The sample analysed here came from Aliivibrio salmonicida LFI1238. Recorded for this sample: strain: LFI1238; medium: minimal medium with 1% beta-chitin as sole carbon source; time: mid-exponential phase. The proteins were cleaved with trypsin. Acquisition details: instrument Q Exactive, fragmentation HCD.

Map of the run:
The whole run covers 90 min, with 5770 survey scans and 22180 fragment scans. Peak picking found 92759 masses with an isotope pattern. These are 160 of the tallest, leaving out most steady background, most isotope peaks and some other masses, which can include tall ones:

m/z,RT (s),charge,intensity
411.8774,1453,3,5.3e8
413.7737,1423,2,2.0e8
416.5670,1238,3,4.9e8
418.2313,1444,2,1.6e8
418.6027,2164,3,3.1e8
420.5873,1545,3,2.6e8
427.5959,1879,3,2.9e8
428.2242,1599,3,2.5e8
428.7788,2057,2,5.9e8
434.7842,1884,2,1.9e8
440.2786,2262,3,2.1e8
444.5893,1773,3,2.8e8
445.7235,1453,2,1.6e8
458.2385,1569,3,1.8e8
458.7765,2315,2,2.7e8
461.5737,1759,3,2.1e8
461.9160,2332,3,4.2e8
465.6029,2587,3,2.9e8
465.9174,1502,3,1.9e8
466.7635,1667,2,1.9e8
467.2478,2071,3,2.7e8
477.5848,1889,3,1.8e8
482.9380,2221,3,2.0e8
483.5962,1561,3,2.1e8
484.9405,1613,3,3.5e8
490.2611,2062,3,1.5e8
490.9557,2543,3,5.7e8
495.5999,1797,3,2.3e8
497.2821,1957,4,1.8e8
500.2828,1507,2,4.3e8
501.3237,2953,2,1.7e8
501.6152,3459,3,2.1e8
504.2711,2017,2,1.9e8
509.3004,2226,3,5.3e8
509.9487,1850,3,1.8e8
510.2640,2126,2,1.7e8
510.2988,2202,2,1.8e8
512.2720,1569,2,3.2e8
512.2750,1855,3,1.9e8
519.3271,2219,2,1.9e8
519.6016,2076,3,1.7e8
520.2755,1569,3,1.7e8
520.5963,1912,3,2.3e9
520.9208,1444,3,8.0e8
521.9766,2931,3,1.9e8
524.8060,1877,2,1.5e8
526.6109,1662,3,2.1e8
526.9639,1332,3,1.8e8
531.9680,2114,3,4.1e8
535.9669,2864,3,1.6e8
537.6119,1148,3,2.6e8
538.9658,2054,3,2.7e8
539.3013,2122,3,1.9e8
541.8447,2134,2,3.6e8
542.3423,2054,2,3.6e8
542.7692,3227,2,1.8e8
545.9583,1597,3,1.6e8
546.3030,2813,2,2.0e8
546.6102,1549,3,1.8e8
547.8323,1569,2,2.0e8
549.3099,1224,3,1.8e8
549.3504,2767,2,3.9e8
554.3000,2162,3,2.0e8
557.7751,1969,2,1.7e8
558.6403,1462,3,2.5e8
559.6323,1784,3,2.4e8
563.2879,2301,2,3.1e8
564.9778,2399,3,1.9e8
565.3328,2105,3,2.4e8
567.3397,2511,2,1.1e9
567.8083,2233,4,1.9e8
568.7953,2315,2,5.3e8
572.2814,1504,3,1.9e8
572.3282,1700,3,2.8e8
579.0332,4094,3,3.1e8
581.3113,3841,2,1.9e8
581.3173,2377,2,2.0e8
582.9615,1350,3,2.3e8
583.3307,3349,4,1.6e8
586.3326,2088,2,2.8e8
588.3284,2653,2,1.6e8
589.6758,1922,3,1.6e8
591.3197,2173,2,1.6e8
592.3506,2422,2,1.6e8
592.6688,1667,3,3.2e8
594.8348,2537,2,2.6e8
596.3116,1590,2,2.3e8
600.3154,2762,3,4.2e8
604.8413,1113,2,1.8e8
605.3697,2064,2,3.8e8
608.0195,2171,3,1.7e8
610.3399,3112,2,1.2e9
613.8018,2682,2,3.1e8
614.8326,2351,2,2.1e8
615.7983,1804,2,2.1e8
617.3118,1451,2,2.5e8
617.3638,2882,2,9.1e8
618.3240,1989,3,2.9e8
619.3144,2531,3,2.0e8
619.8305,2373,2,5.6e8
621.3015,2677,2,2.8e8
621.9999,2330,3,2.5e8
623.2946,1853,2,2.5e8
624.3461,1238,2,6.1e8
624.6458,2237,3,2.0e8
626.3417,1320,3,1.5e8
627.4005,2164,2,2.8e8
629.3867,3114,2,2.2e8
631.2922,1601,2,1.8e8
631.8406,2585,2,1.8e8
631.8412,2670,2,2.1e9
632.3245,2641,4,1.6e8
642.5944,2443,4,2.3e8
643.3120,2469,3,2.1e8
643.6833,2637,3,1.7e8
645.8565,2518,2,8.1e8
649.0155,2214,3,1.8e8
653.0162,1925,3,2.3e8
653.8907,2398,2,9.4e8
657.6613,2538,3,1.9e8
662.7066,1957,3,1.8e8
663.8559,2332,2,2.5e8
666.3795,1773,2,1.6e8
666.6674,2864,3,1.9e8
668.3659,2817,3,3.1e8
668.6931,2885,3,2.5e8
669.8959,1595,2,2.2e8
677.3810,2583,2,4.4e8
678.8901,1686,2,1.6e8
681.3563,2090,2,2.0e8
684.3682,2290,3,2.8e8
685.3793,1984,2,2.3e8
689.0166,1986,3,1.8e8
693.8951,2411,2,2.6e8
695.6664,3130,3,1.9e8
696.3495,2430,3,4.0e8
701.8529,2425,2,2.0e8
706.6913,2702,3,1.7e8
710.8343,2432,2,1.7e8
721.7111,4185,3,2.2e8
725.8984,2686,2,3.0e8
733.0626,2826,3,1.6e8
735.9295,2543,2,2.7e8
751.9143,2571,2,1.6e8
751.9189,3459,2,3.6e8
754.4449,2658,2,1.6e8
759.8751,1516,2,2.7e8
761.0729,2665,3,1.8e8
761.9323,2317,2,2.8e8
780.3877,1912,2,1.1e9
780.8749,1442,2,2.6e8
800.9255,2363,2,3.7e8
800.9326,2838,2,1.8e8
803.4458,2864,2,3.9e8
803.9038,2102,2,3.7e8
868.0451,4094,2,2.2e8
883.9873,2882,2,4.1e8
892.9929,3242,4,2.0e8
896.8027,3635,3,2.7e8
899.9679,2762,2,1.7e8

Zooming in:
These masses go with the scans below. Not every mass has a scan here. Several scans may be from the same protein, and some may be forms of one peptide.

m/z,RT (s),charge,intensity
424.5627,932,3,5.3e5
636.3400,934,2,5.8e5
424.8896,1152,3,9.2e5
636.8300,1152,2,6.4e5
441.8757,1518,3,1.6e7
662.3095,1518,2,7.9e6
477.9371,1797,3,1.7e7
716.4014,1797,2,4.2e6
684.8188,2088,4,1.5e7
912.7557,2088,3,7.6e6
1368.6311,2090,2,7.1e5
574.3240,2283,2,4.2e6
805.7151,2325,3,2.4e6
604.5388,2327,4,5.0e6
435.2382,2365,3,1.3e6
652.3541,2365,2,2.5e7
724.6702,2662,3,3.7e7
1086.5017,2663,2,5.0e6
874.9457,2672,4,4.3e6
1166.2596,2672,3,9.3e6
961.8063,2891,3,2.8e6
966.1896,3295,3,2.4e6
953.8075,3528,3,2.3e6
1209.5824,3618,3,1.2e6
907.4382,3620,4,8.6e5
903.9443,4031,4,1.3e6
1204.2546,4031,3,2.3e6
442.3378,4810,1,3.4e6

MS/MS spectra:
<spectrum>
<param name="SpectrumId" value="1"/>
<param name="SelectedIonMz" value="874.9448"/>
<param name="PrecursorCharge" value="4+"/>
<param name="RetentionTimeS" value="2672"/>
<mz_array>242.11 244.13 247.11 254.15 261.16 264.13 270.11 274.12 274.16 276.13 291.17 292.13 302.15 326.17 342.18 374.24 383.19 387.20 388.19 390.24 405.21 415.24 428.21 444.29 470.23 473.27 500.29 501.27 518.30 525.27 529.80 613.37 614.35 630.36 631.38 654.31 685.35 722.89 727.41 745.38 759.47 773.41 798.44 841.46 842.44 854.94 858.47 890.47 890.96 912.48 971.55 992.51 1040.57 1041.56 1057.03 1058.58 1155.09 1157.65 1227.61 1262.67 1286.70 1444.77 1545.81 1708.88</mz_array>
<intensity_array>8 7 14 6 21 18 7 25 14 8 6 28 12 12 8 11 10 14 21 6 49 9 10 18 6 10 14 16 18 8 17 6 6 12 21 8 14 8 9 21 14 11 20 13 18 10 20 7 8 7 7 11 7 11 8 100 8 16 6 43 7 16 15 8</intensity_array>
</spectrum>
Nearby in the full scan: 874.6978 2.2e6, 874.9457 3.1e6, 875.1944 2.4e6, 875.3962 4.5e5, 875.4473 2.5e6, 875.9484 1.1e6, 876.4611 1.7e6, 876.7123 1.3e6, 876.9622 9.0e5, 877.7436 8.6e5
Peptide: QYLILNNPSSGPVEGFAYTGTEVPSDKGSIINK selected as M+1
Confidence: 95%
Protein: Membrane protein, putative phage protein (VSAL_I1921, B6EGM6)
Peaks accounted for:
y2: 261.16
y3: 374.24
y7: 759.47
y10: 1058.58
y10++: 529.80
y11: 1157.65
y12: 1286.70
y14: 1444.77
y14++: 722.89
y15: 1545.81
y15++: 773.41
y16: 1708.88
y16++: 854.94
y17++: 890.47
y19++: 992.51
y20++: 1057.03
y22++: 1155.09
b2: 292.13
b3: 405.21
b4: 518.30
b5: 631.38
y2-NH3: 244.13
y10-H2O: 1040.57
y10-NH3: 1041.56
b2-H2O: 274.12
b3-H2O: 387.20
b3-NH3: 388.19
b4-H2O: 500.29
b4-NH3: 501.27
b5-H2O: 613.37
b5-NH3: 614.35
b6-H2O: 727.41
b7-H2O: 841.46
b7-NH3: 842.44
a2: 264.13
internal-SGP: 242.11
internal-GPV: 254.15
internal-GFA: 276.13
internal-PVE: 326.17
internal-LNN: 342.18
internal-GPVE: 383.19
internal-YLI: 390.24
internal-PSDK: 428.21
internal-PSSGPV: 525.27

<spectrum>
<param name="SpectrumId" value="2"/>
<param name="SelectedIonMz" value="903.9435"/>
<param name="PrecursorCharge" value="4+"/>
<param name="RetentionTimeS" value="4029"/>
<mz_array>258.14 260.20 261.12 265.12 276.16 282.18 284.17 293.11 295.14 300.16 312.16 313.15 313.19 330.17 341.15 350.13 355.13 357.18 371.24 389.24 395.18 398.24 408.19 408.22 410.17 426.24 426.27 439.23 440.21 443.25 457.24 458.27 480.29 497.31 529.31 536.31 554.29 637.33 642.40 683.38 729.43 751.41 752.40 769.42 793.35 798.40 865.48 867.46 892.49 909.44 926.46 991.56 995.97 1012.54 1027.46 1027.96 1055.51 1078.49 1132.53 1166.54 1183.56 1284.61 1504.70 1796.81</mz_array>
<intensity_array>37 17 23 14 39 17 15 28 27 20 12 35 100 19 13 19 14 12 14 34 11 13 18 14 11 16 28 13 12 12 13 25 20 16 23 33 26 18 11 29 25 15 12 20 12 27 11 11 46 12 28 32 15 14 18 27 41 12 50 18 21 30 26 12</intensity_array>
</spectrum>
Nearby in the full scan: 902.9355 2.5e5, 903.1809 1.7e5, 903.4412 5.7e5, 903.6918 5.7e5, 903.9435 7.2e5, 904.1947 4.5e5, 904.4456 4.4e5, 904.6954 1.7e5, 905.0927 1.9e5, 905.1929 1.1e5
Peptide: NVVIAGNTLFPNTLQTMYEGYTQEQDFFIEK selected as M+2
Confidence: 95%
Protein: Membrane protein, putative phage protein (VSAL_I1921, B6EGM6)
Peaks accounted for:
y2: 276.16
y3: 389.24
y4: 536.31
y5: 683.38
y6: 798.40
y7: 926.46
y8: 1055.51
y9: 1183.56
y10: 1284.61
y12: 1504.70
y14: 1796.81
b3: 313.19
b4: 426.27
b5: 497.31
b8: 769.42
y2-H2O: 258.14
y7-NH3: 909.44
y9-NH3: 1166.54
b8-H2O: 751.41
b9-NH3: 865.48
b10-NH3: 1012.54
internal-YT: 265.12
internal-YE: 293.11
internal-PNT-H2O: 295.14
internal-PNT: 313.15
internal-YEG: 350.13
internal-DFF: 410.17
internal-PNTL: 426.24
internal-NTLQ: 457.24
internal-PNTLQ: 554.29

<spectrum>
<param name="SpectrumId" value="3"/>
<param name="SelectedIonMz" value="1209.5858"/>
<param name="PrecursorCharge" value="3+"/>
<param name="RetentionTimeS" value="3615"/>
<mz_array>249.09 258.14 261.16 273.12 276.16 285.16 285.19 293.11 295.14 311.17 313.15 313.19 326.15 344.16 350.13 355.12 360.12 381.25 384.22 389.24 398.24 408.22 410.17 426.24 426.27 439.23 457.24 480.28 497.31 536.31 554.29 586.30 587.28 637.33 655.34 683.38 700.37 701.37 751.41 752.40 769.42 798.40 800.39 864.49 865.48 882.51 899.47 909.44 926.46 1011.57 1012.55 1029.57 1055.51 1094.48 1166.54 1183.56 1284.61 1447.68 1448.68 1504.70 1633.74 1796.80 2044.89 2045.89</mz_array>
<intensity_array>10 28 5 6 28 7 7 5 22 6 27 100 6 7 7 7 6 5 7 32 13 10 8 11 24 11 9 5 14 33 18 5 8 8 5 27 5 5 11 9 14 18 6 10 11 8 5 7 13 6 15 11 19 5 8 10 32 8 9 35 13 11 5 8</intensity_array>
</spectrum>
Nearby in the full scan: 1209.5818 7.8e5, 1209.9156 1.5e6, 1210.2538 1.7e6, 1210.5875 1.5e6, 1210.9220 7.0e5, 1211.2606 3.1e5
Peptide: NVVIAGNTLFPNTLQTM[Oxidation]YEGYTQEQDFFIEK
Confidence: 99%
Protein: Membrane protein, putative phage protein (VSAL_I1921, B6EGM6)
Peaks accounted for:
y2: 276.16
y3: 389.24
y4: 536.31
y5: 683.38
y6: 798.40
y7: 926.46
y8: 1055.51
y9: 1183.56
y10: 1284.61
y11: 1447.68
y12: 1504.70
y13: 1633.74
y14: 1796.80
y16: 2044.89
b3: 313.19
b4: 426.27
b5: 497.31
b8: 769.42
b9: 882.51
b10: 1029.57
y2-H2O: 258.14
y7-NH3: 909.44
y9-NH3: 1166.54
b5-NH3: 480.28
b8-H2O: 751.41
b8-NH3: 752.40
b9-H2O: 864.49
b9-NH3: 865.48
b10-H2O: 1011.57
b10-NH3: 1012.55
a3: 285.19
internal-TM[Oxidation]: 249.09
internal-LF: 261.16
internal-GNT: 273.12
internal-YE: 293.11
internal-PNT-H2O: 295.14
internal-PNT: 313.15
internal-AGNT: 344.16
internal-YEG: 350.13
internal-DFF: 410.17
internal-PNTL: 426.24
internal-NTLQ: 457.24
internal-PNTLQ: 554.29
internal-PNTLQT: 655.34
y11 iso1: 1448.68
y16 iso1: 2045.89

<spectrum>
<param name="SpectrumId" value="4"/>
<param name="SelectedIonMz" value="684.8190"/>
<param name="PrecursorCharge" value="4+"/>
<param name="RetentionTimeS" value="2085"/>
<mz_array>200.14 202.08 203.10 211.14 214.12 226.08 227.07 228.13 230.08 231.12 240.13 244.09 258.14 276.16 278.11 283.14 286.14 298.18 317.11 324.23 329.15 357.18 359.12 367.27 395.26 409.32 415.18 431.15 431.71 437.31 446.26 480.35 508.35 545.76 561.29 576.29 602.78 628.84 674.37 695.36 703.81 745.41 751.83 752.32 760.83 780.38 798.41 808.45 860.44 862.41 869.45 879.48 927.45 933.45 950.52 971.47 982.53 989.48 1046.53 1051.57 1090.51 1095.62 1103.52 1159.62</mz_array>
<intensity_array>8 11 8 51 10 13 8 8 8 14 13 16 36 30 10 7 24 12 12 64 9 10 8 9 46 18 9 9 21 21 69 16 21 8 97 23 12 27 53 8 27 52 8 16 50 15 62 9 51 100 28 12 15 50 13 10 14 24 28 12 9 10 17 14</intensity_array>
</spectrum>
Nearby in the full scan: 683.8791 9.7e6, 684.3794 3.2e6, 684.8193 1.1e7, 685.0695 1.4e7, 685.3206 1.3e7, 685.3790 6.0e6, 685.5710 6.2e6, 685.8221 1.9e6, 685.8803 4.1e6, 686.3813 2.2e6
Peptide: VNDKHWFYNSDNLNEDAIDGLEK
Confidence: 99%
Protein: Membrane protein, putative phage protein (VSAL_I1921, B6EGM6)
Peaks accounted for:
y2: 276.16
y4: 446.26
y5: 561.29
y6: 674.37
y7: 745.41
y8: 860.44
y9: 989.48
y10: 1103.52
b2: 214.12
b3: 329.15
b6: 780.38
b7: 927.45
b8: 1090.51
b8++: 545.76
b9++: 602.78
b11++: 703.81
b12++: 760.83
y2-H2O: 258.14
y9-H2O: 971.47
b5-H2O: 576.29
b12-H2O++: 751.83
b12-NH3++: 752.32
internal-NL-CO: 200.14
internal-NS: 202.08
internal-NE-H2O: 226.08
internal-NL: 228.13
internal-ND: 230.08
internal-NE: 244.09
internal-YN: 278.11
internal-IDG: 286.14
internal-NSD: 317.11
internal-LNE: 357.18
internal-NED: 359.12
internal-DAID: 415.18
internal-NSDN: 431.15
Another precursor seems to contribute: LPLLAPM[Oxidation]SEVAGR, charge 2, m/z 685.38; its peaks: b2 211.14, b3 324.23, b4 437.31, b5 508.35, y8 862.41, y9 933.45, y10 1046.53, y11 1159.62

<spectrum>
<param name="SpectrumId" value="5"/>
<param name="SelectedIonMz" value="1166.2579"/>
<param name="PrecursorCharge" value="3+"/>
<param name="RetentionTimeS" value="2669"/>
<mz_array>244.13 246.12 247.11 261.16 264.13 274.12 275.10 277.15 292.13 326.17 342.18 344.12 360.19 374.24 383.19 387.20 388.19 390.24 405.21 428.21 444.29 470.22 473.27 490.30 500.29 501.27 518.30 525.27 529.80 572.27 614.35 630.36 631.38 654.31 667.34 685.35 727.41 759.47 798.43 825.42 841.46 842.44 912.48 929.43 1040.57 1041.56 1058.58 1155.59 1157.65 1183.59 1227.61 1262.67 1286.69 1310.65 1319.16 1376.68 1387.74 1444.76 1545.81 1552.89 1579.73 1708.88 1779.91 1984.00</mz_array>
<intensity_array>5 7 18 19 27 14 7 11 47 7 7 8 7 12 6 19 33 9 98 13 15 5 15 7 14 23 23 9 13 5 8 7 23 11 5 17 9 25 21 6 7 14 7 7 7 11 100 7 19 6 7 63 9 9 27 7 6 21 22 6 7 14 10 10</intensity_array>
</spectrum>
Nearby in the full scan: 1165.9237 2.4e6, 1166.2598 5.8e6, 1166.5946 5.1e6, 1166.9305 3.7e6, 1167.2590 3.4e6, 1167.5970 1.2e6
Peptide: QYLILNNPSSGPVEGFAYTGTEVPSDKGSIINK selected as M+1
Confidence: 90%
Other possibilities: QYLILNN[Deamidated]PSSGPVEGFAYTGTEVPSDKGSIINK 5%
The extra dalton could be deamidation or an isotope peak.
Protein: Membrane protein, putative phage protein (VSAL_I1921, B6EGM6)
Peaks accounted for (best match):
y2: 261.16
y3: 374.24
y7: 759.47
y10: 1058.58
y10++: 529.80
y11: 1157.65
y12: 1286.69
y13: 1387.74
y14: 1444.76
y15: 1545.81
y16: 1708.88
y17: 1779.91
y19: 1984.00
y23++: 1183.59
y26++: 1319.16
b2: 292.13
b3: 405.21
b4: 518.30
b5: 631.38
y2-NH3: 244.13
y10-H2O: 1040.57
y10-NH3: 1041.56
y26-NH3++: 1310.65
b2-H2O: 274.12
b2-NH3: 275.10
b3-H2O: 387.20
b3-NH3: 388.19
b4-H2O: 500.29
b4-NH3: 501.27
b5-NH3: 614.35
b6-H2O: 727.41
b7-H2O: 841.46
b7-NH3: 842.44
a2: 264.13
a4: 490.30
internal-YL: 277.15
internal-PVE: 326.17
internal-LNN: 342.18
internal-GPVE: 383.19
internal-YLI: 390.24
internal-PSDK: 428.21
internal-PSSGPV: 525.27
internal-PSDKGS: 572.27

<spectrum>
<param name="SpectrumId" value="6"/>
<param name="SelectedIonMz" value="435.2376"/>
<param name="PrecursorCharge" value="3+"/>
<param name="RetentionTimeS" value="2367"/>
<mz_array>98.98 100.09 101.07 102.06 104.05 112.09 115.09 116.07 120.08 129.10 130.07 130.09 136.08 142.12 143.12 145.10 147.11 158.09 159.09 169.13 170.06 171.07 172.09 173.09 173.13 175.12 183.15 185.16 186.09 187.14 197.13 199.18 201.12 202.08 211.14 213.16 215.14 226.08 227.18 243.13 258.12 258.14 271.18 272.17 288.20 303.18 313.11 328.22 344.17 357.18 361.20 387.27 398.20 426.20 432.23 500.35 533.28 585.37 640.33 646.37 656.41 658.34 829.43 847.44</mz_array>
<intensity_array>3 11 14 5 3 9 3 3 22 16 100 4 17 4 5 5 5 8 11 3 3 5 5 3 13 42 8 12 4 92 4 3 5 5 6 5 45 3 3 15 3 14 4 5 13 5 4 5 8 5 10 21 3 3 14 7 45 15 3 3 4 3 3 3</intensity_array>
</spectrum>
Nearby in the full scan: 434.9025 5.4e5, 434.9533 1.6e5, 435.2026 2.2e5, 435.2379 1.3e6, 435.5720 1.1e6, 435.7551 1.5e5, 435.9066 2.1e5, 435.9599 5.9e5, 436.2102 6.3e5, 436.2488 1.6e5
Peptide: TILENSLTAWR
Confidence: 99%
Protein: 6-phosphogluconate dehydrogenase, decarboxylating (gnd, B6ERV5)
Peaks accounted for:
y1: 175.12
y2: 361.20
y3: 432.23
y4: 533.28
y5: 646.37
y7: 847.44
b2: 215.14
b3: 328.22
b6: 658.34
y1-NH3: 158.09
y2-NH3: 344.17
y7-H2O: 829.43
b2-H2O: 197.13
b6-H2O: 640.33
a2: 187.14
internal-TA-CO: 145.10
internal-TA: 173.09
internal-SL-CO: 173.13
internal-IL-CO: 199.18
internal-SL: 201.12
internal-NS: 202.08
internal-IL: 227.18
internal-LE: 243.13
internal-AW: 258.12
internal-LEN: 357.18
immonium E: 102.06
immonium R-NH3: 112.09
immonium W: 159.09

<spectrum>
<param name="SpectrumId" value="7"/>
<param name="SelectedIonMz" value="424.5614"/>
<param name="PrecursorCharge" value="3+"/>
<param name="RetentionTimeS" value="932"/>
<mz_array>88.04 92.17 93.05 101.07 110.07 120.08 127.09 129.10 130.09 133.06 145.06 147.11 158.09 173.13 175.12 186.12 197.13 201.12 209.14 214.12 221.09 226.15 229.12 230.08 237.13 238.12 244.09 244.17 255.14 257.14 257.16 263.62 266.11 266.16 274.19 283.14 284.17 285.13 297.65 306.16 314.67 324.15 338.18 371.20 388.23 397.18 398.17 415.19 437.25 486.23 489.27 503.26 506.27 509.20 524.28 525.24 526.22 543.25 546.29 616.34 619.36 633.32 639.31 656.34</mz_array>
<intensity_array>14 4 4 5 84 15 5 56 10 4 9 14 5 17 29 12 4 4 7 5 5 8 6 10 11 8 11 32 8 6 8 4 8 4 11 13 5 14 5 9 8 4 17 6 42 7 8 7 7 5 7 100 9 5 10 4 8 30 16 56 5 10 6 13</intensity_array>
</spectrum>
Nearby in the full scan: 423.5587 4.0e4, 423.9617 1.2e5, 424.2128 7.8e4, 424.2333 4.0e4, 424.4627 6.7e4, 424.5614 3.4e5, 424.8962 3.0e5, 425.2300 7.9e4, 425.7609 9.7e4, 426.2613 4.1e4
Peptide: NGKDQIIDNVR
Confidence: 99%
Protein: Membrane protein, putative phage protein (VSAL_I1921, B6EGM6)
Peaks accounted for:
y1: 175.12
y2: 274.19
y3: 388.23
y4: 503.26
y5: 616.34
b4: 415.19
b5: 543.25
b6: 656.34
y1-NH3: 158.09
y2-NH3: 257.16
y3-NH3: 371.20
y4-NH3: 486.23
b3-NH3: 283.14
b4-H2O: 397.18
b4-NH3: 398.17
b5-H2O: 525.24
b5-NH3: 526.22
b5-NH3++: 263.62
b6-NH3: 639.31
internal-GK: 186.12
internal-NV: 214.12
internal-ID: 229.12
internal-DN: 230.08
internal-DQ: 244.09
immonium D: 88.04
immonium Q: 101.07
Another precursor seems to contribute: TVHVSLSGGSTPK, charge 3, m/z 423.90; its peaks: y1 147.11, b2 201.12, y2 244.17, b3 338.18, b4 437.25, y5 489.27, b5 524.28, y6 546.29, y7 633.32

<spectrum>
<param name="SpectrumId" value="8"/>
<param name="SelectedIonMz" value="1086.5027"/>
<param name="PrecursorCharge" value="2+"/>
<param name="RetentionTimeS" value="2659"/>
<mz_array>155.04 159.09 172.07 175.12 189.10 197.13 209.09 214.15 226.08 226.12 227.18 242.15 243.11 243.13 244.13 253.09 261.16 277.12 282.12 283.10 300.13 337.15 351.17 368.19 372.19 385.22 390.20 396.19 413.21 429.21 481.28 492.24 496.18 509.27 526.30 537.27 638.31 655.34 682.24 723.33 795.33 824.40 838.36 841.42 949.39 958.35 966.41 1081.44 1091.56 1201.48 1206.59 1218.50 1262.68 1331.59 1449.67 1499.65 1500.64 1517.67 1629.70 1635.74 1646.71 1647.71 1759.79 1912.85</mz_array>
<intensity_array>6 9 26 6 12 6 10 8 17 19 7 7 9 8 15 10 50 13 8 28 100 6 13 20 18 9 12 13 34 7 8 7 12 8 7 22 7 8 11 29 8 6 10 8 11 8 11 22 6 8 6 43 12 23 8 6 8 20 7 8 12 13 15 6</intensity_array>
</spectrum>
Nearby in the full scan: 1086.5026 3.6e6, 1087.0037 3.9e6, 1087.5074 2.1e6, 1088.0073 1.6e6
Peptide: GNQILEWLHDQDGEFENK
Confidence: 99%
Protein: Membrane protein, putative phage protein (VSAL_I1921, B6EGM6)
Peaks accounted for:
y2: 261.16
y3: 390.20
y4: 537.27
y6: 723.33
y7: 838.36
y8: 966.41
y9: 1081.44
y10: 1218.50
y11: 1331.59
y12: 1517.67
y13: 1646.71
y14: 1759.79
b2: 172.07
b3: 300.13
b4: 413.21
b5: 526.30
b6: 655.34
b7: 841.42
b9: 1091.56
b10: 1206.59
b12: 1449.67
b14: 1635.74
y2-NH3: 244.13
y3-H2O: 372.19
y8-NH3: 949.39
y10-NH3: 1201.48
y12-H2O: 1499.65
y12-NH3: 1500.64
b2-NH3: 155.04
b3-H2O: 282.12
b3-NH3: 283.10
b4-NH3: 396.19
b5-NH3: 509.27
b6-NH3: 638.31
b7-NH3: 824.40
a4: 385.22
internal-QI-CO: 214.15
internal-IL: 227.18
internal-QI: 242.15
internal-NQ: 243.11
internal-LE: 243.13
internal-HD: 253.09
internal-EF: 277.12
internal-LEW: 429.21
internal-HDQD: 496.18
immonium W: 159.09
y13 iso1: 1647.71

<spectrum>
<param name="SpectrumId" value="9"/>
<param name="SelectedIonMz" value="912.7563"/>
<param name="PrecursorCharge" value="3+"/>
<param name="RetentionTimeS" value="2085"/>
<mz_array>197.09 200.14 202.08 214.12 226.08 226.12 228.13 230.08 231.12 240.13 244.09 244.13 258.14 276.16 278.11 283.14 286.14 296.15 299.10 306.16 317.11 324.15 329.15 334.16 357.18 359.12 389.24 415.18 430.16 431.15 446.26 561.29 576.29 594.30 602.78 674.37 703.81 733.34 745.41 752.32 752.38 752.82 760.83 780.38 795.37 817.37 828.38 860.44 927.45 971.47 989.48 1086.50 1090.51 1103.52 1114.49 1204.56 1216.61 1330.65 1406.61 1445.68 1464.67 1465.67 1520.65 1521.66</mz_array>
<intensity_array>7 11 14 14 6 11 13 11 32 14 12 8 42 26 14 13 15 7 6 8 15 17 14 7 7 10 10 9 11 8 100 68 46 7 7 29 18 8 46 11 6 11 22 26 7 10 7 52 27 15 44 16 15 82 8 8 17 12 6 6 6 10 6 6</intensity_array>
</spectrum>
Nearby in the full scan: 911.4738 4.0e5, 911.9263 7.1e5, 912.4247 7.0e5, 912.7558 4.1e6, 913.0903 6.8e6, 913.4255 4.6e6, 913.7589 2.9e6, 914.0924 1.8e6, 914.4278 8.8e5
Same neutral mass as scan 4, in a different charge state and at about the same time. Recurring here: scan 4's y2, y4, y5, y6, y7, y8, y9 and y10.
Peptide: VNDKHWFYNSDNLNEDAIDGLEK
Confidence: 99%
Protein: Membrane protein, putative phage protein (VSAL_I1921, B6EGM6)
Peaks accounted for:
y2: 276.16
y3: 389.24
y4: 446.26
y5: 561.29
y6: 674.37
y7: 745.41
y8: 860.44
y9: 989.48
y10: 1103.52
y11: 1216.61
y12: 1330.65
y13: 1445.68
b2: 214.12
b3: 329.15
b5: 594.30
b6: 780.38
b7: 927.45
b8: 1090.51
b9: 1204.56
b9++: 602.78
b11: 1406.61
b11++: 703.81
b12: 1520.65
b12++: 760.83
b13++: 817.37
y2-H2O: 258.14
y9-H2O: 971.47
y10-NH3: 1086.50
b2-NH3: 197.09
b5-H2O: 576.29
b12-NH3++: 752.32
a6: 752.38
internal-NL-CO: 200.14
internal-NS: 202.08
internal-NE-H2O: 226.08
internal-NL: 228.13
internal-ND: 230.08
internal-NE: 244.09
internal-DK: 244.13
internal-YN: 278.11
internal-IDG: 286.14
internal-HW-CO: 296.15
internal-NSD-H2O: 299.10
internal-WF-CO: 306.16
internal-NSD: 317.11
internal-HW: 324.15
internal-WF: 334.16
internal-LNE: 357.18
internal-NED: 359.12
internal-DAID: 415.18
internal-NEDA: 430.16
internal-NSDN: 431.15
b12-NH3++ iso1: 752.82
b12 iso1: 1521.66

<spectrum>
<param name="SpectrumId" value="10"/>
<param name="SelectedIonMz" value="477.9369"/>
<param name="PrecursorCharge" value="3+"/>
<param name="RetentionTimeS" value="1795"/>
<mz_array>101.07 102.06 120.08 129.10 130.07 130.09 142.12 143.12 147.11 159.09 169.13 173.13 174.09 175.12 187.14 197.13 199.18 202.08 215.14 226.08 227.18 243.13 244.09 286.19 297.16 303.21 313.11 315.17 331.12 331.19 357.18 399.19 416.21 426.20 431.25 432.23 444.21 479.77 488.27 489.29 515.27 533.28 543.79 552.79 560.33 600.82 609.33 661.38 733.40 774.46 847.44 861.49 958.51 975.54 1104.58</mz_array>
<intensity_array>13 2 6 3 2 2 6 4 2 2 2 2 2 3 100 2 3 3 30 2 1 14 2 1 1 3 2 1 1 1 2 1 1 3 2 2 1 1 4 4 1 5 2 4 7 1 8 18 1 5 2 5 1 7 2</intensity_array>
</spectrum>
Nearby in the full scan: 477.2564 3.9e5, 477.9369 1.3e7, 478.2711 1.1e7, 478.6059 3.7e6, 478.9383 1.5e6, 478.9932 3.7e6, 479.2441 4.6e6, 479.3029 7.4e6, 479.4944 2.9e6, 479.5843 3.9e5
Against scan 6, the neutral mass is about 128.10 Da heavier. The peaks in common include scan 6's b2. Shifted by that mass: that scan's y1 to 303.21 (y2 here), y2 to 489.29 (y3 here), y3 to 560.33 (y4 here), y4 to 661.38 (y5 here), y5 to 774.46 (y6 here).
Peptide: TILENSLTAWRK
Confidence: 99%
Protein: 6-phosphogluconate dehydrogenase, decarboxylating (gnd, B6ERV5)
Peaks accounted for:
y1: 147.11
y2: 303.21
y3: 489.29
y4: 560.33
y5: 661.38
y5++: 331.19
y6: 774.46
y7: 861.49
y7++: 431.25
y8: 975.54
y8++: 488.27
y9: 1104.58
y9++: 552.79
y10++: 609.33
b2: 215.14
y1-H2O: 129.10
y1-NH3: 130.09
y2-NH3: 286.19
y8-NH3: 958.51
y9-H2O++: 543.79
y10-NH3++: 600.82
b2-H2O: 197.13
a2: 187.14
internal-NS-CO: 174.09
internal-IL-CO: 199.18
internal-NS: 202.08
internal-EN-H2O: 226.08
internal-IL: 227.18
internal-LE: 243.13
internal-EN: 244.09
internal-NSL-H2O: 297.16
internal-ENS-H2O: 313.11
internal-NSL: 315.17
internal-ENS: 331.12
internal-LEN: 357.18
internal-NSLT: 416.21
internal-LENS: 444.21
internal-TAWR: 515.27
immonium E: 102.06
immonium W: 159.09

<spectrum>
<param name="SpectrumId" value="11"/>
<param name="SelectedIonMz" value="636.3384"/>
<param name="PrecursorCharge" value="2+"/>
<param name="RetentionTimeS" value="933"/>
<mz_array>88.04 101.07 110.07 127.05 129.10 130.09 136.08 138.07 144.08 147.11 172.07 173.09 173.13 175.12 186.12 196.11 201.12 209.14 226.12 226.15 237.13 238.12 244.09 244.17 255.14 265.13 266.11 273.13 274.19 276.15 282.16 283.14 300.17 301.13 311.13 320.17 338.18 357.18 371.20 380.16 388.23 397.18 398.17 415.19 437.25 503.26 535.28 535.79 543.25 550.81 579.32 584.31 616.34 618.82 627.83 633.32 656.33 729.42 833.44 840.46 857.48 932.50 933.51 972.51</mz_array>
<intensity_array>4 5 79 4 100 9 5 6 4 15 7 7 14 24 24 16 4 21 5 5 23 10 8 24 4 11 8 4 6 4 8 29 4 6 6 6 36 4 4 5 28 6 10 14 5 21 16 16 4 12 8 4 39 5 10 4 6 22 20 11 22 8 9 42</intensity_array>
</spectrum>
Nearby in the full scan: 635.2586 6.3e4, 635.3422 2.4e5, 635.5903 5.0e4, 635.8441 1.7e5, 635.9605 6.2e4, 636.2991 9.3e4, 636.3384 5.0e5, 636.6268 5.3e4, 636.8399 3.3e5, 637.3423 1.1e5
Same neutral mass as scan 7, in a different charge state and at about the same time. Shared peaks include scan 7's b4, b5, b6, y1, y2, y3, y4 and y5.
Peptide: NGKDQIIDNVR
Confidence: 99%
Protein: Membrane protein, putative phage protein (VSAL_I1921, B6EGM6)
Peaks accounted for:
y1: 175.12
y2: 274.19
y3: 388.23
y4: 503.26
y5: 616.34
y6: 729.42
y7: 857.48
y8: 972.51
y9++: 550.81
y10++: 579.32
b2: 172.07
b3: 300.17
b4: 415.19
b5: 543.25
b6: 656.33
y3-NH3: 371.20
y7-NH3: 840.46
b3-H2O: 282.16
b3-NH3: 283.14
b4-H2O: 397.18
b4-NH3: 398.17
a2: 144.08
prec-NH3++: 627.83
internal-DQI: 357.18
immonium D: 88.04
immonium Q: 101.07

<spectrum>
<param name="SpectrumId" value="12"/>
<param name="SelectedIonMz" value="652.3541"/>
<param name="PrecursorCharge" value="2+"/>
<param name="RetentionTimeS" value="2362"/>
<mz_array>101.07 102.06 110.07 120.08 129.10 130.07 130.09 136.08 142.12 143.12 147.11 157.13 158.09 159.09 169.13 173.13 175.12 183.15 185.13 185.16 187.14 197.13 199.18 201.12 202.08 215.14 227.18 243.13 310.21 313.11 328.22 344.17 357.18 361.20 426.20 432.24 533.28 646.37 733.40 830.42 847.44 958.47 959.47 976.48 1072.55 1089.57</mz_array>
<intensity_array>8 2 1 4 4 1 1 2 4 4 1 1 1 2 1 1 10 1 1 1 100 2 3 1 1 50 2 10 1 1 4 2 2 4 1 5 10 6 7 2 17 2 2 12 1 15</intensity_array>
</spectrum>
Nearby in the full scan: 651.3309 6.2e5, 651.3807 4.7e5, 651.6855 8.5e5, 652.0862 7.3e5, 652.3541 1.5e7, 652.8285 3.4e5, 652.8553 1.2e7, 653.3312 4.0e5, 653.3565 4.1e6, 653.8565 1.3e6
The same neutral mass as scan 6, at another charge and at about the same time. The peaks in common include that scan's b2, b3, y1, y2, y3, y4, y5 and y7.
Peptide: TILENSLTAWR
Confidence: 99%
Protein: 6-phosphogluconate dehydrogenase, decarboxylating (gnd, B6ERV5)
Peaks accounted for:
y1: 175.12
y2: 361.20
y3: 432.24
y4: 533.28
y5: 646.37
y6: 733.40
y7: 847.44
y8: 976.48
y9: 1089.57
b2: 215.14
b3: 328.22
y1-NH3: 158.09
y2-NH3: 344.17
y7-NH3: 830.42
y8-H2O: 958.47
y8-NH3: 959.47
y9-NH3: 1072.55
b2-H2O: 197.13
b3-H2O: 310.21
a2: 187.14
internal-SL-CO: 173.13
internal-IL-CO: 199.18
internal-SL: 201.12
internal-NS: 202.08
internal-IL: 227.18
internal-LE: 243.13
internal-LEN: 357.18
immonium E: 102.06
immonium W: 159.09

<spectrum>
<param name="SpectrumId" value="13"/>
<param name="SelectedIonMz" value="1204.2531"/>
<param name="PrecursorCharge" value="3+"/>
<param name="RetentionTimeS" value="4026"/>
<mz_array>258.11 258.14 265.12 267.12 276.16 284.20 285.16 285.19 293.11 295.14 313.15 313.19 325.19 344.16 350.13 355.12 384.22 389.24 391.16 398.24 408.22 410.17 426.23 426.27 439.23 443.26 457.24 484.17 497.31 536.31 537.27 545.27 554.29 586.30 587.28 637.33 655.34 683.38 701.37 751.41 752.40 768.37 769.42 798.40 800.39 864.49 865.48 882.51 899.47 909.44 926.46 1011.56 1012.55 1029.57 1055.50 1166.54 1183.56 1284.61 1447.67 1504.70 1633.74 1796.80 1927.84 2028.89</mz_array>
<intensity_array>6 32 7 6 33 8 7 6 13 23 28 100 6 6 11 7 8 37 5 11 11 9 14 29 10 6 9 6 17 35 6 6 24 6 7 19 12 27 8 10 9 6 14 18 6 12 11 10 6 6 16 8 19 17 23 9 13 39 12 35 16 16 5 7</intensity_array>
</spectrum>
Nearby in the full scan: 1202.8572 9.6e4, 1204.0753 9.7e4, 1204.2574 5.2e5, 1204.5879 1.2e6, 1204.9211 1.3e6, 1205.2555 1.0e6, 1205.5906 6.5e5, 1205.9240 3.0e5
Compared with scan 3, the neutral mass is about 16.00 Da lighter. The peaks in common include scan 3's y7, y8, y9, y10, y11, y12, y13 and y14. Shifted by that mass: that scan's y16 to 2028.89.
Peptide: NVVIAGNTLFPNTLQTMYEGYTQEQDFFIEK
Confidence: 99%
Protein: Membrane protein, putative phage protein (VSAL_I1921, B6EGM6)
Peaks accounted for:
y2: 276.16
y3: 389.24
y4: 536.31
y5: 683.38
y6: 798.40
y7: 926.46
y8: 1055.50
y9: 1183.56
y10: 1284.61
y11: 1447.67
y12: 1504.70
y13: 1633.74
y14: 1796.80
y15: 1927.84
y16: 2028.89
b3: 313.19
b4: 426.27
b5: 497.31
b8: 769.42
b9: 882.51
b10: 1029.57
y2-H2O: 258.14
y7-NH3: 909.44
y9-NH3: 1166.54
b8-H2O: 751.41
b9-H2O: 864.49
b9-NH3: 865.48
b10-H2O: 1011.56
b10-NH3: 1012.55
a3: 285.19
internal-QE: 258.11
internal-YT: 265.12
internal-VIA: 284.20
internal-YE: 293.11
internal-PNT-H2O: 295.14
internal-PNT: 313.15
internal-AGNT: 344.16
internal-YEG: 350.13
internal-QDF: 391.16
internal-DFF: 410.17
internal-PNTL: 426.23
internal-NTLQ: 457.24
internal-FFIE: 537.27
internal-PNTLQ: 554.29
internal-PNTLQT: 655.34

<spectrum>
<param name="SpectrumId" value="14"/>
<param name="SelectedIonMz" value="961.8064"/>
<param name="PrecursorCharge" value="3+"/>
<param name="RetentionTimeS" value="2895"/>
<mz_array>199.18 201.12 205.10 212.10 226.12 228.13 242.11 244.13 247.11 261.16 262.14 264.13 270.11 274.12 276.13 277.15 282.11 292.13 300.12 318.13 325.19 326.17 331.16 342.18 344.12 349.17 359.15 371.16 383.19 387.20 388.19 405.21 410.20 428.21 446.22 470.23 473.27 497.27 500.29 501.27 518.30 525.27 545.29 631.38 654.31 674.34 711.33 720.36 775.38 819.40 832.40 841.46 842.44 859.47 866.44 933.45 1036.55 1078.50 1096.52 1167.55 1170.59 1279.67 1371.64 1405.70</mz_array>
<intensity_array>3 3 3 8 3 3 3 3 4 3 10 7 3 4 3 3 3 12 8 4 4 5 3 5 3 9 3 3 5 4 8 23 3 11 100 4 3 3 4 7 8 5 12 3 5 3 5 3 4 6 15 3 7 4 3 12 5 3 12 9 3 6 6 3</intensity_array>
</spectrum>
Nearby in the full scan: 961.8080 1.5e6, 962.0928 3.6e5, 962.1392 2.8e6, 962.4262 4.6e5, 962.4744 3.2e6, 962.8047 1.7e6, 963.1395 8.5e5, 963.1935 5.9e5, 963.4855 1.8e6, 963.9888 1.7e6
Peptide: QYLILNNPSSGPVEGFAYTGTEVPSDK
Confidence: 99%
Protein: Membrane protein, putative phage protein (VSAL_I1921, B6EGM6)
Peaks accounted for:
y2: 262.14
y3: 349.17
y4: 446.22
y5: 545.29
y6: 674.34
y7: 775.38
y8: 832.40
y9: 933.45
y10: 1096.52
y11: 1167.55
y13: 1371.64
b2: 292.13
b3: 405.21
b4: 518.30
b5: 631.38
b7: 859.47
y2-H2O: 244.13
y3-H2O: 331.16
y4-H2O: 428.21
y10-H2O: 1078.50
b2-H2O: 274.12
b3-H2O: 387.20
b3-NH3: 388.19
b4-H2O: 500.29
b4-NH3: 501.27
b7-H2O: 841.46
b7-NH3: 842.44
a2: 264.13
internal-GF: 205.10
internal-NP: 212.10
internal-LN: 228.13
internal-SGP: 242.11
internal-GFA: 276.13
internal-YL: 277.15
internal-PSD-H2O: 282.11
internal-PSD: 300.12
internal-PVE: 326.17
internal-LNN: 342.18
internal-GPVE: 383.19
internal-PSSGPV: 525.27

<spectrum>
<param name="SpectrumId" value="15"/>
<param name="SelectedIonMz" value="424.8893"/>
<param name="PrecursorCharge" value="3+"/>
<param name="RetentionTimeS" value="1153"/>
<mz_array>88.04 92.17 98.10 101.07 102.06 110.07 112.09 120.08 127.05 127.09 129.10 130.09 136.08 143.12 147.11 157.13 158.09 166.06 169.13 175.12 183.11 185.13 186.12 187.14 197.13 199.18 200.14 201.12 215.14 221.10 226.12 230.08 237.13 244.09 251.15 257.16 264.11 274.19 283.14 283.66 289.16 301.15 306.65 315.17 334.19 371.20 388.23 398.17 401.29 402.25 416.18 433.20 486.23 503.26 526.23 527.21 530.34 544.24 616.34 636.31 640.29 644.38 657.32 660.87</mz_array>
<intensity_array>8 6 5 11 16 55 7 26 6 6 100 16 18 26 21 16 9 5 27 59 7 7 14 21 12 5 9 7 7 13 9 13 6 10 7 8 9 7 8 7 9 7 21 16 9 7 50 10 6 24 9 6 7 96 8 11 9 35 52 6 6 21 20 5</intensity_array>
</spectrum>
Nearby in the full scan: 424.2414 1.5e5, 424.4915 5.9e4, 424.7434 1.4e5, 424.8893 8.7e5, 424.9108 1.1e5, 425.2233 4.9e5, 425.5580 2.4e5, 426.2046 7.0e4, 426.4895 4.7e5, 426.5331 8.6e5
Compared with scan 7, this peptide measures about 0.98 Da heavier. Recurring here: that scan's y1, y2, y3, y4 and y5. Shifted by that mass: that scan's b4 to 416.18, b5 to 544.24, b6 to 657.32.
Peptide: N[Deamidated]GKDQIIDNVR
Confidence: 95%
Protein: Membrane protein, putative phage protein (VSAL_I1921, B6EGM6)
Peaks accounted for:
y1: 175.12
y2: 274.19
y3: 388.23
y4: 503.26
y5: 616.34
b3: 301.15
b4: 416.18
b5: 544.24
b6: 657.32
y1-NH3: 158.09
y2-NH3: 257.16
y3-NH3: 371.20
y4-NH3: 486.23
b3-H2O: 283.14
b4-H2O: 398.17
b5-H2O: 526.23
b5-NH3: 527.21
b5-NH3++: 264.11
b6-NH3: 640.29
a1: 88.04
immonium Q: 101.07
immonium R-NH3: 112.09

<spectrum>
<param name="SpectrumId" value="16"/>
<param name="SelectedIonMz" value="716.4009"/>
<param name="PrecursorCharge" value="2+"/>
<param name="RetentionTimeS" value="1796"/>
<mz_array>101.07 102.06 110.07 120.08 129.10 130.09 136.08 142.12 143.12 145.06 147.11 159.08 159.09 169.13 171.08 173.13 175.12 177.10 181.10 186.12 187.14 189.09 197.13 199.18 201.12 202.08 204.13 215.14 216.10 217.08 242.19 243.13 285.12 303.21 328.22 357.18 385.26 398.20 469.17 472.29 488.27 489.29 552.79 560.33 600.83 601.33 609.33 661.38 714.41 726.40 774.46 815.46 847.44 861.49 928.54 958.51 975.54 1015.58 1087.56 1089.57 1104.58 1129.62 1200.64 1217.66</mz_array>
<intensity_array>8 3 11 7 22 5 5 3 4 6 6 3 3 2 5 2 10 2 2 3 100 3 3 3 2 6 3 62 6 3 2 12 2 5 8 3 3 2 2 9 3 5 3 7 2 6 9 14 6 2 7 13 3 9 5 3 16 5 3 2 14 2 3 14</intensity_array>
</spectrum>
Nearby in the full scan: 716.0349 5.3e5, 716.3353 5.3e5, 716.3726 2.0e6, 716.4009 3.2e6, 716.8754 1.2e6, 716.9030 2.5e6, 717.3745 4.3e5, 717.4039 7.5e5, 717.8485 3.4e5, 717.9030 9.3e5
The same neutral mass as scan 10, at another charge and at about the same time. Shared peaks include that scan's y5, y6, y7, y8, y8++, y9, y9++ and y10++.
Peptide: TILENSLTAWRK
Confidence: 99%
Protein: 6-phosphogluconate dehydrogenase, decarboxylating (gnd, B6ERV5)
Peaks accounted for:
y1: 147.11
y2: 303.21
y3: 489.29
y4: 560.33
y5: 661.38
y6: 774.46
y7: 861.49
y8: 975.54
y8++: 488.27
y9: 1104.58
y9++: 552.79
y10: 1217.66
y10++: 609.33
b2: 215.14
b3: 328.22
y1-H2O: 129.10
y1-NH3: 130.09
y8-NH3: 958.51
y9-NH3: 1087.56
y10-NH3: 1200.64
y10-NH3++: 600.83
b2-H2O: 197.13
a2: 187.14
internal-SL-CO: 173.13
internal-SL: 201.12
internal-NS: 202.08
internal-LE: 243.13
internal-LEN: 357.18
immonium E: 102.06
immonium W: 159.09

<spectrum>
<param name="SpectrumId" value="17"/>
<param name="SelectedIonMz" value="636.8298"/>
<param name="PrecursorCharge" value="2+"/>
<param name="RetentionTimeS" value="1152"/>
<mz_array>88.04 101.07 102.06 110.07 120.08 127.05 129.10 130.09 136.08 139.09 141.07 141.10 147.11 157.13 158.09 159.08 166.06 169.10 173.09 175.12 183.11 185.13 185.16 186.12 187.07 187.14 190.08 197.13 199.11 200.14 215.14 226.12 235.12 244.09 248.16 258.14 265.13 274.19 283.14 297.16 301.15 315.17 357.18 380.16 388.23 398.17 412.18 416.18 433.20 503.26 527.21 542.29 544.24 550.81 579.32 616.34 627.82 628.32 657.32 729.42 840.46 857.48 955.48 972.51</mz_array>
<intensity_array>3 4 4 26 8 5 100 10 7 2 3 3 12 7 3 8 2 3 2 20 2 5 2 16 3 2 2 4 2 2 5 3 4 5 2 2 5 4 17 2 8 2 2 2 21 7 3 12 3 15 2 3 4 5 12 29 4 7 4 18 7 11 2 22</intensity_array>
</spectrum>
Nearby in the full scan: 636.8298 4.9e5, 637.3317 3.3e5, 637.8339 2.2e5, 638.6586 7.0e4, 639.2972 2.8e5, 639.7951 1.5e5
The same neutral mass as scan 15, at another charge and at about the same time. The peaks in common include scan 15's b4, b5, b6, y1, y2, y3, y4 and y5.
Peptide: N[Deamidated]GKDQIIDNVR
Confidence: 99%
Protein: Membrane protein, putative phage protein (VSAL_I1921, B6EGM6)
Peaks accounted for:
y1: 175.12
y2: 274.19
y3: 388.23
y4: 503.26
y5: 616.34
y6: 729.42
y7: 857.48
y8: 972.51
y9++: 550.81
y10++: 579.32
b3: 301.15
b4: 416.18
b5: 544.24
b6: 657.32
y1-NH3: 158.09
y7-NH3: 840.46
y8-NH3: 955.48
y9-NH3++: 542.29
b3-H2O: 283.14
b4-H2O: 398.17
b5-NH3: 527.21
a1: 88.04
prec-H2O++: 627.82
prec-NH3++: 628.32
internal-GK: 186.12
internal-DQ: 244.09
internal-DQI: 357.18
immonium Q: 101.07

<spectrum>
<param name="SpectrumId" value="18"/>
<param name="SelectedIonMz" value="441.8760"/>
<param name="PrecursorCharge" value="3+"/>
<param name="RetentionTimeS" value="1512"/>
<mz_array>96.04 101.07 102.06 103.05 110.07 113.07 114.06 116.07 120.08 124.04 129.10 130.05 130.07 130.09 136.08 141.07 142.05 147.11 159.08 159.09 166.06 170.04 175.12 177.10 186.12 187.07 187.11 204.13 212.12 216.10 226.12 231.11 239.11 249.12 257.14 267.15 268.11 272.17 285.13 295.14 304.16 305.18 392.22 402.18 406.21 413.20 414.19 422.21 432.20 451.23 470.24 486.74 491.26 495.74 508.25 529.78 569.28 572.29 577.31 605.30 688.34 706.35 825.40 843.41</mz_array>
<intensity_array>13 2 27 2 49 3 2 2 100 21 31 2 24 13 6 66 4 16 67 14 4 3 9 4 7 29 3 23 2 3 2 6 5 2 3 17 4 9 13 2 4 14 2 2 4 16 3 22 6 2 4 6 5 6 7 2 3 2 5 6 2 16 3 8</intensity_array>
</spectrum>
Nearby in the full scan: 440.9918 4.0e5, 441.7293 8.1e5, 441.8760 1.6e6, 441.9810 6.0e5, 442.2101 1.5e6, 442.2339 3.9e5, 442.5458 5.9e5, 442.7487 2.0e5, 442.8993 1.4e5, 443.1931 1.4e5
Peptide: GEFFHTNWTGK
Confidence: 99%
Protein: 6-phosphogluconate dehydrogenase, decarboxylating (gnd, B6ERV5)
Peaks accounted for:
y1: 147.11
y2: 204.13
y3: 305.18
y4: 491.26
y5: 605.30
y6: 706.35
y7: 843.41
y7++: 422.21
y8++: 495.74
y9++: 569.28
b2: 187.07
y1-H2O: 129.10
y1-NH3: 130.09
y2-H2O: 186.12
y2-NH3: 187.11
y6-H2O: 688.34
y7-H2O: 825.40
y7-H2O++: 413.20
y8-H2O++: 486.74
a2: 159.08
internal-TN: 216.10
internal-HT: 239.11
internal-FH-CO: 257.14
internal-FF-CO: 267.15
internal-FH: 285.13
internal-FF: 295.14
internal-TNW: 402.18
internal-FFH: 432.20
immonium E: 102.06
immonium H: 110.07
immonium F: 120.08
immonium W: 159.09

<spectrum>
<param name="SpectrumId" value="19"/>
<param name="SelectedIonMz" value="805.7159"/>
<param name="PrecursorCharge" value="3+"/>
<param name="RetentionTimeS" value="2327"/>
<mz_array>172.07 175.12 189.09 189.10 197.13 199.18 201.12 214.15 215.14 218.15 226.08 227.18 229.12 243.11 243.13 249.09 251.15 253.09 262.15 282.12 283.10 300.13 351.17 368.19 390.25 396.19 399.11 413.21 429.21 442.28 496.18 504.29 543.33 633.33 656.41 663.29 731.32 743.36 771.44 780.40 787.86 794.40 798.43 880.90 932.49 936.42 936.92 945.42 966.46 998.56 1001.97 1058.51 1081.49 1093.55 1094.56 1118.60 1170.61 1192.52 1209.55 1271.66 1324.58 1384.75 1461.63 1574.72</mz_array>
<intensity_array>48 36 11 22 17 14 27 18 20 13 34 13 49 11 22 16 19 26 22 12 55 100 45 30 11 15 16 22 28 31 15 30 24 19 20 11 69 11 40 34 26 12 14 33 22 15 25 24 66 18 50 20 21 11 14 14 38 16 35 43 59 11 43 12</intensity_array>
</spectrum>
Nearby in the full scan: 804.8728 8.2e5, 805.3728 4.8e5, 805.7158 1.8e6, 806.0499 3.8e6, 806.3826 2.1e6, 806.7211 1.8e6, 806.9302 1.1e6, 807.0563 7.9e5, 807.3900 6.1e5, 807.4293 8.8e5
Relative to scan 8, the neutral mass is about 243.14 Da heavier. The peaks in common include that scan's b2, b3 and b4. Moved by the same mass: scan 8's y2 to 504.29 (y4 here), y3 to 633.33 (y5 here), y4 to 780.40 (y6 here), y6 to 966.46 (y8 here), y7 to 1081.49 (y9 here).
Peptide: GNQILEWLHDQDGEFENKSR
Confidence: 99%
Protein: Membrane protein, putative phage protein (VSAL_I1921, B6EGM6)
Peaks accounted for:
y1: 175.12
y2: 262.15
y3: 390.25
y4: 504.29
y5: 633.33
y6: 780.40
y8: 966.46
y9: 1081.49
y10: 1209.55
y11: 1324.58
y12: 1461.63
y12++: 731.32
y13: 1574.72
y13++: 787.86
y14++: 880.90
y15++: 945.42
y16++: 1001.97
y17++: 1058.51
b2: 172.07
b3: 300.13
b4: 413.21
y10-NH3: 1192.52
y15-H2O++: 936.42
y15-NH3++: 936.92
b3-H2O: 282.12
b3-NH3: 283.10
b4-NH3: 396.19
internal-IL-CO: 199.18
internal-LE-CO: 215.14
internal-IL: 227.18
internal-NQ: 243.11
internal-LE: 243.13
internal-LH: 251.15
internal-HD: 253.09
internal-LEW: 429.21
internal-HDQD: 496.18

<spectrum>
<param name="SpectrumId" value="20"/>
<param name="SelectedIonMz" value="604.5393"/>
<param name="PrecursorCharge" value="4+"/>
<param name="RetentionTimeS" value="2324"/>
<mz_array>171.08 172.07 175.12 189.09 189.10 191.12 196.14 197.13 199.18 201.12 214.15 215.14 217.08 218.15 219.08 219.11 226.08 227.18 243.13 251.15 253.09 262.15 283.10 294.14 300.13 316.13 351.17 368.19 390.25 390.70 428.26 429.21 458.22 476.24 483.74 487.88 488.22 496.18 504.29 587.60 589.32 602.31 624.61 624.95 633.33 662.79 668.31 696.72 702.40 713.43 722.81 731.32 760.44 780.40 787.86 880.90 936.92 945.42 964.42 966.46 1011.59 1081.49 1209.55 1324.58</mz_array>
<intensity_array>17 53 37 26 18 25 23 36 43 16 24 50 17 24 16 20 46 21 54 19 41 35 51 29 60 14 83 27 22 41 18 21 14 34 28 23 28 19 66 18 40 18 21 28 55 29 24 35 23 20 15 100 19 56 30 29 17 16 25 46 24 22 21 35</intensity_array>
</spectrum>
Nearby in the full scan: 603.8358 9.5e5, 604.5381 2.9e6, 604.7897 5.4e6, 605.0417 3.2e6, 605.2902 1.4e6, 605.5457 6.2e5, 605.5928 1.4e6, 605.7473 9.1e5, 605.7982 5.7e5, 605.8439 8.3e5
The same neutral mass as scan 19, at another charge and at about the same time. Recurring here: that scan's y8, y9, y10, y11, y12++, y13++, y14++ and y15++.
Peptide: GNQILEWLHDQDGEFENKSR
Confidence: 99%
Protein: Membrane protein, putative phage protein (VSAL_I1921, B6EGM6)
Peaks accounted for:
y1: 175.12
y2: 262.15
y3: 390.25
y4: 504.29
y5: 633.33
y6: 780.40
y6++: 390.70
y8: 966.46
y8++: 483.74
y9: 1081.49
y10: 1209.55
y11: 1324.58
y11++: 662.79
y12++: 731.32
y12+++: 487.88
y13++: 787.86
y14++: 880.90
y14+++: 587.60
y15++: 945.42
y16+++: 668.31
b2: 172.07
b3: 300.13
y12-NH3++: 722.81
y15-NH3++: 936.92
b3-NH3: 283.10
internal-IL-CO: 199.18
internal-LE-CO: 215.14
internal-IL: 227.18
internal-LE: 243.13
internal-LH: 251.15
internal-HD: 253.09
internal-EW: 316.13
internal-LEW: 429.21
internal-HDQD: 496.18
y12+++ iso1: 488.22

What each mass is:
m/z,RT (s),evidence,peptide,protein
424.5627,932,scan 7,NGKDQIIDNVR,"Membrane protein, putative phage protein (B6EGM6)"
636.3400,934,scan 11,NGKDQIIDNVR,"Membrane protein, putative phage protein (B6EGM6)"
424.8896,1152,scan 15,N[Deamidated]GKDQIIDNVR,"Membrane protein, putative phage protein (B6EGM6)"
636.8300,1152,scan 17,N[Deamidated]GKDQIIDNVR,"Membrane protein, putative phage protein (B6EGM6)"
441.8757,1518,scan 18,GEFFHTNWTGK,gnd
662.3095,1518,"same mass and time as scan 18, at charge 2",GEFFHTNWTGK,gnd
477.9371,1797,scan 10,TILENSLTAWRK,gnd
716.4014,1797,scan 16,TILENSLTAWRK,gnd
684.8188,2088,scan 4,VNDKHWFYNSDNLNEDAIDGLEK,"Membrane protein, putative phage protein (B6EGM6)"
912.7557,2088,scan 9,VNDKHWFYNSDNLNEDAIDGLEK,"Membrane protein, putative phage protein (B6EGM6)"
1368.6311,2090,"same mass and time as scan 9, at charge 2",VNDKHWFYNSDNLNEDAIDGLEK,"Membrane protein, putative phage protein (B6EGM6)"
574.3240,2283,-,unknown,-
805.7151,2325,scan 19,GNQILEWLHDQDGEFENKSR,"Membrane protein, putative phage protein (B6EGM6)"
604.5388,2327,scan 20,GNQILEWLHDQDGEFENKSR,"Membrane protein, putative phage protein (B6EGM6)"
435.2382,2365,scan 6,TILENSLTAWR,gnd
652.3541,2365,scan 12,TILENSLTAWR,gnd
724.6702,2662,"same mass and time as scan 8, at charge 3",GNQILEWLHDQDGEFENK,"Membrane protein, putative phage protein (B6EGM6)"
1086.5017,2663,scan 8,GNQILEWLHDQDGEFENK,"Membrane protein, putative phage protein (B6EGM6)"
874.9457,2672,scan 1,QYLILNNPSSGPVEGFAYTGTEVPSDKGSIINK selected as M+1,"Membrane protein, putative phage protein (B6EGM6)"
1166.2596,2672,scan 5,QYLILNNPSSGPVEGFAYTGTEVPSDKGSIINK selected as M+1,"Membrane protein, putative phage protein (B6EGM6)"
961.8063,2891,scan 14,QYLILNNPSSGPVEGFAYTGTEVPSDK,"Membrane protein, putative phage protein (B6EGM6)"
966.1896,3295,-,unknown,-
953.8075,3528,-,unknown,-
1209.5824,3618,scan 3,NVVIAGNTLFPNTLQTM[Oxidation]YEGYTQEQDFFIEK,"Membrane protein, putative phage protein (B6EGM6)"
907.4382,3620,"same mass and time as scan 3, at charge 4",NVVIAGNTLFPNTLQTM[Oxidation]YEGYTQEQDFFIEK,"Membrane protein, putative phage protein (B6EGM6)"
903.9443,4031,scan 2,NVVIAGNTLFPNTLQTMYEGYTQEQDFFIEK selected as M+2,"Membrane protein, putative phage protein (B6EGM6)"
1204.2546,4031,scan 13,NVVIAGNTLFPNTLQTMYEGYTQEQDFFIEK,"Membrane protein, putative phage protein (B6EGM6)"
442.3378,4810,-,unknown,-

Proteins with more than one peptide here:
- Scans 1, 2, 3, 4, 5, 7, 8, 9, 11, 13, 14, 15, 17, 19 and 20: 7 peptides of Membrane protein, putative phage protein (VSAL_I1921, B6EGM6). These scans cover residues 80-174 and 204-226 of its 321 residues.
- Scans 6, 10, 12, 16 and 18: 3 peptides of 6-phosphogluconate dehydrogenase, decarboxylating (gnd, B6ERV5). These scans cover residues 395-406 and 461-471 of its 482 residues.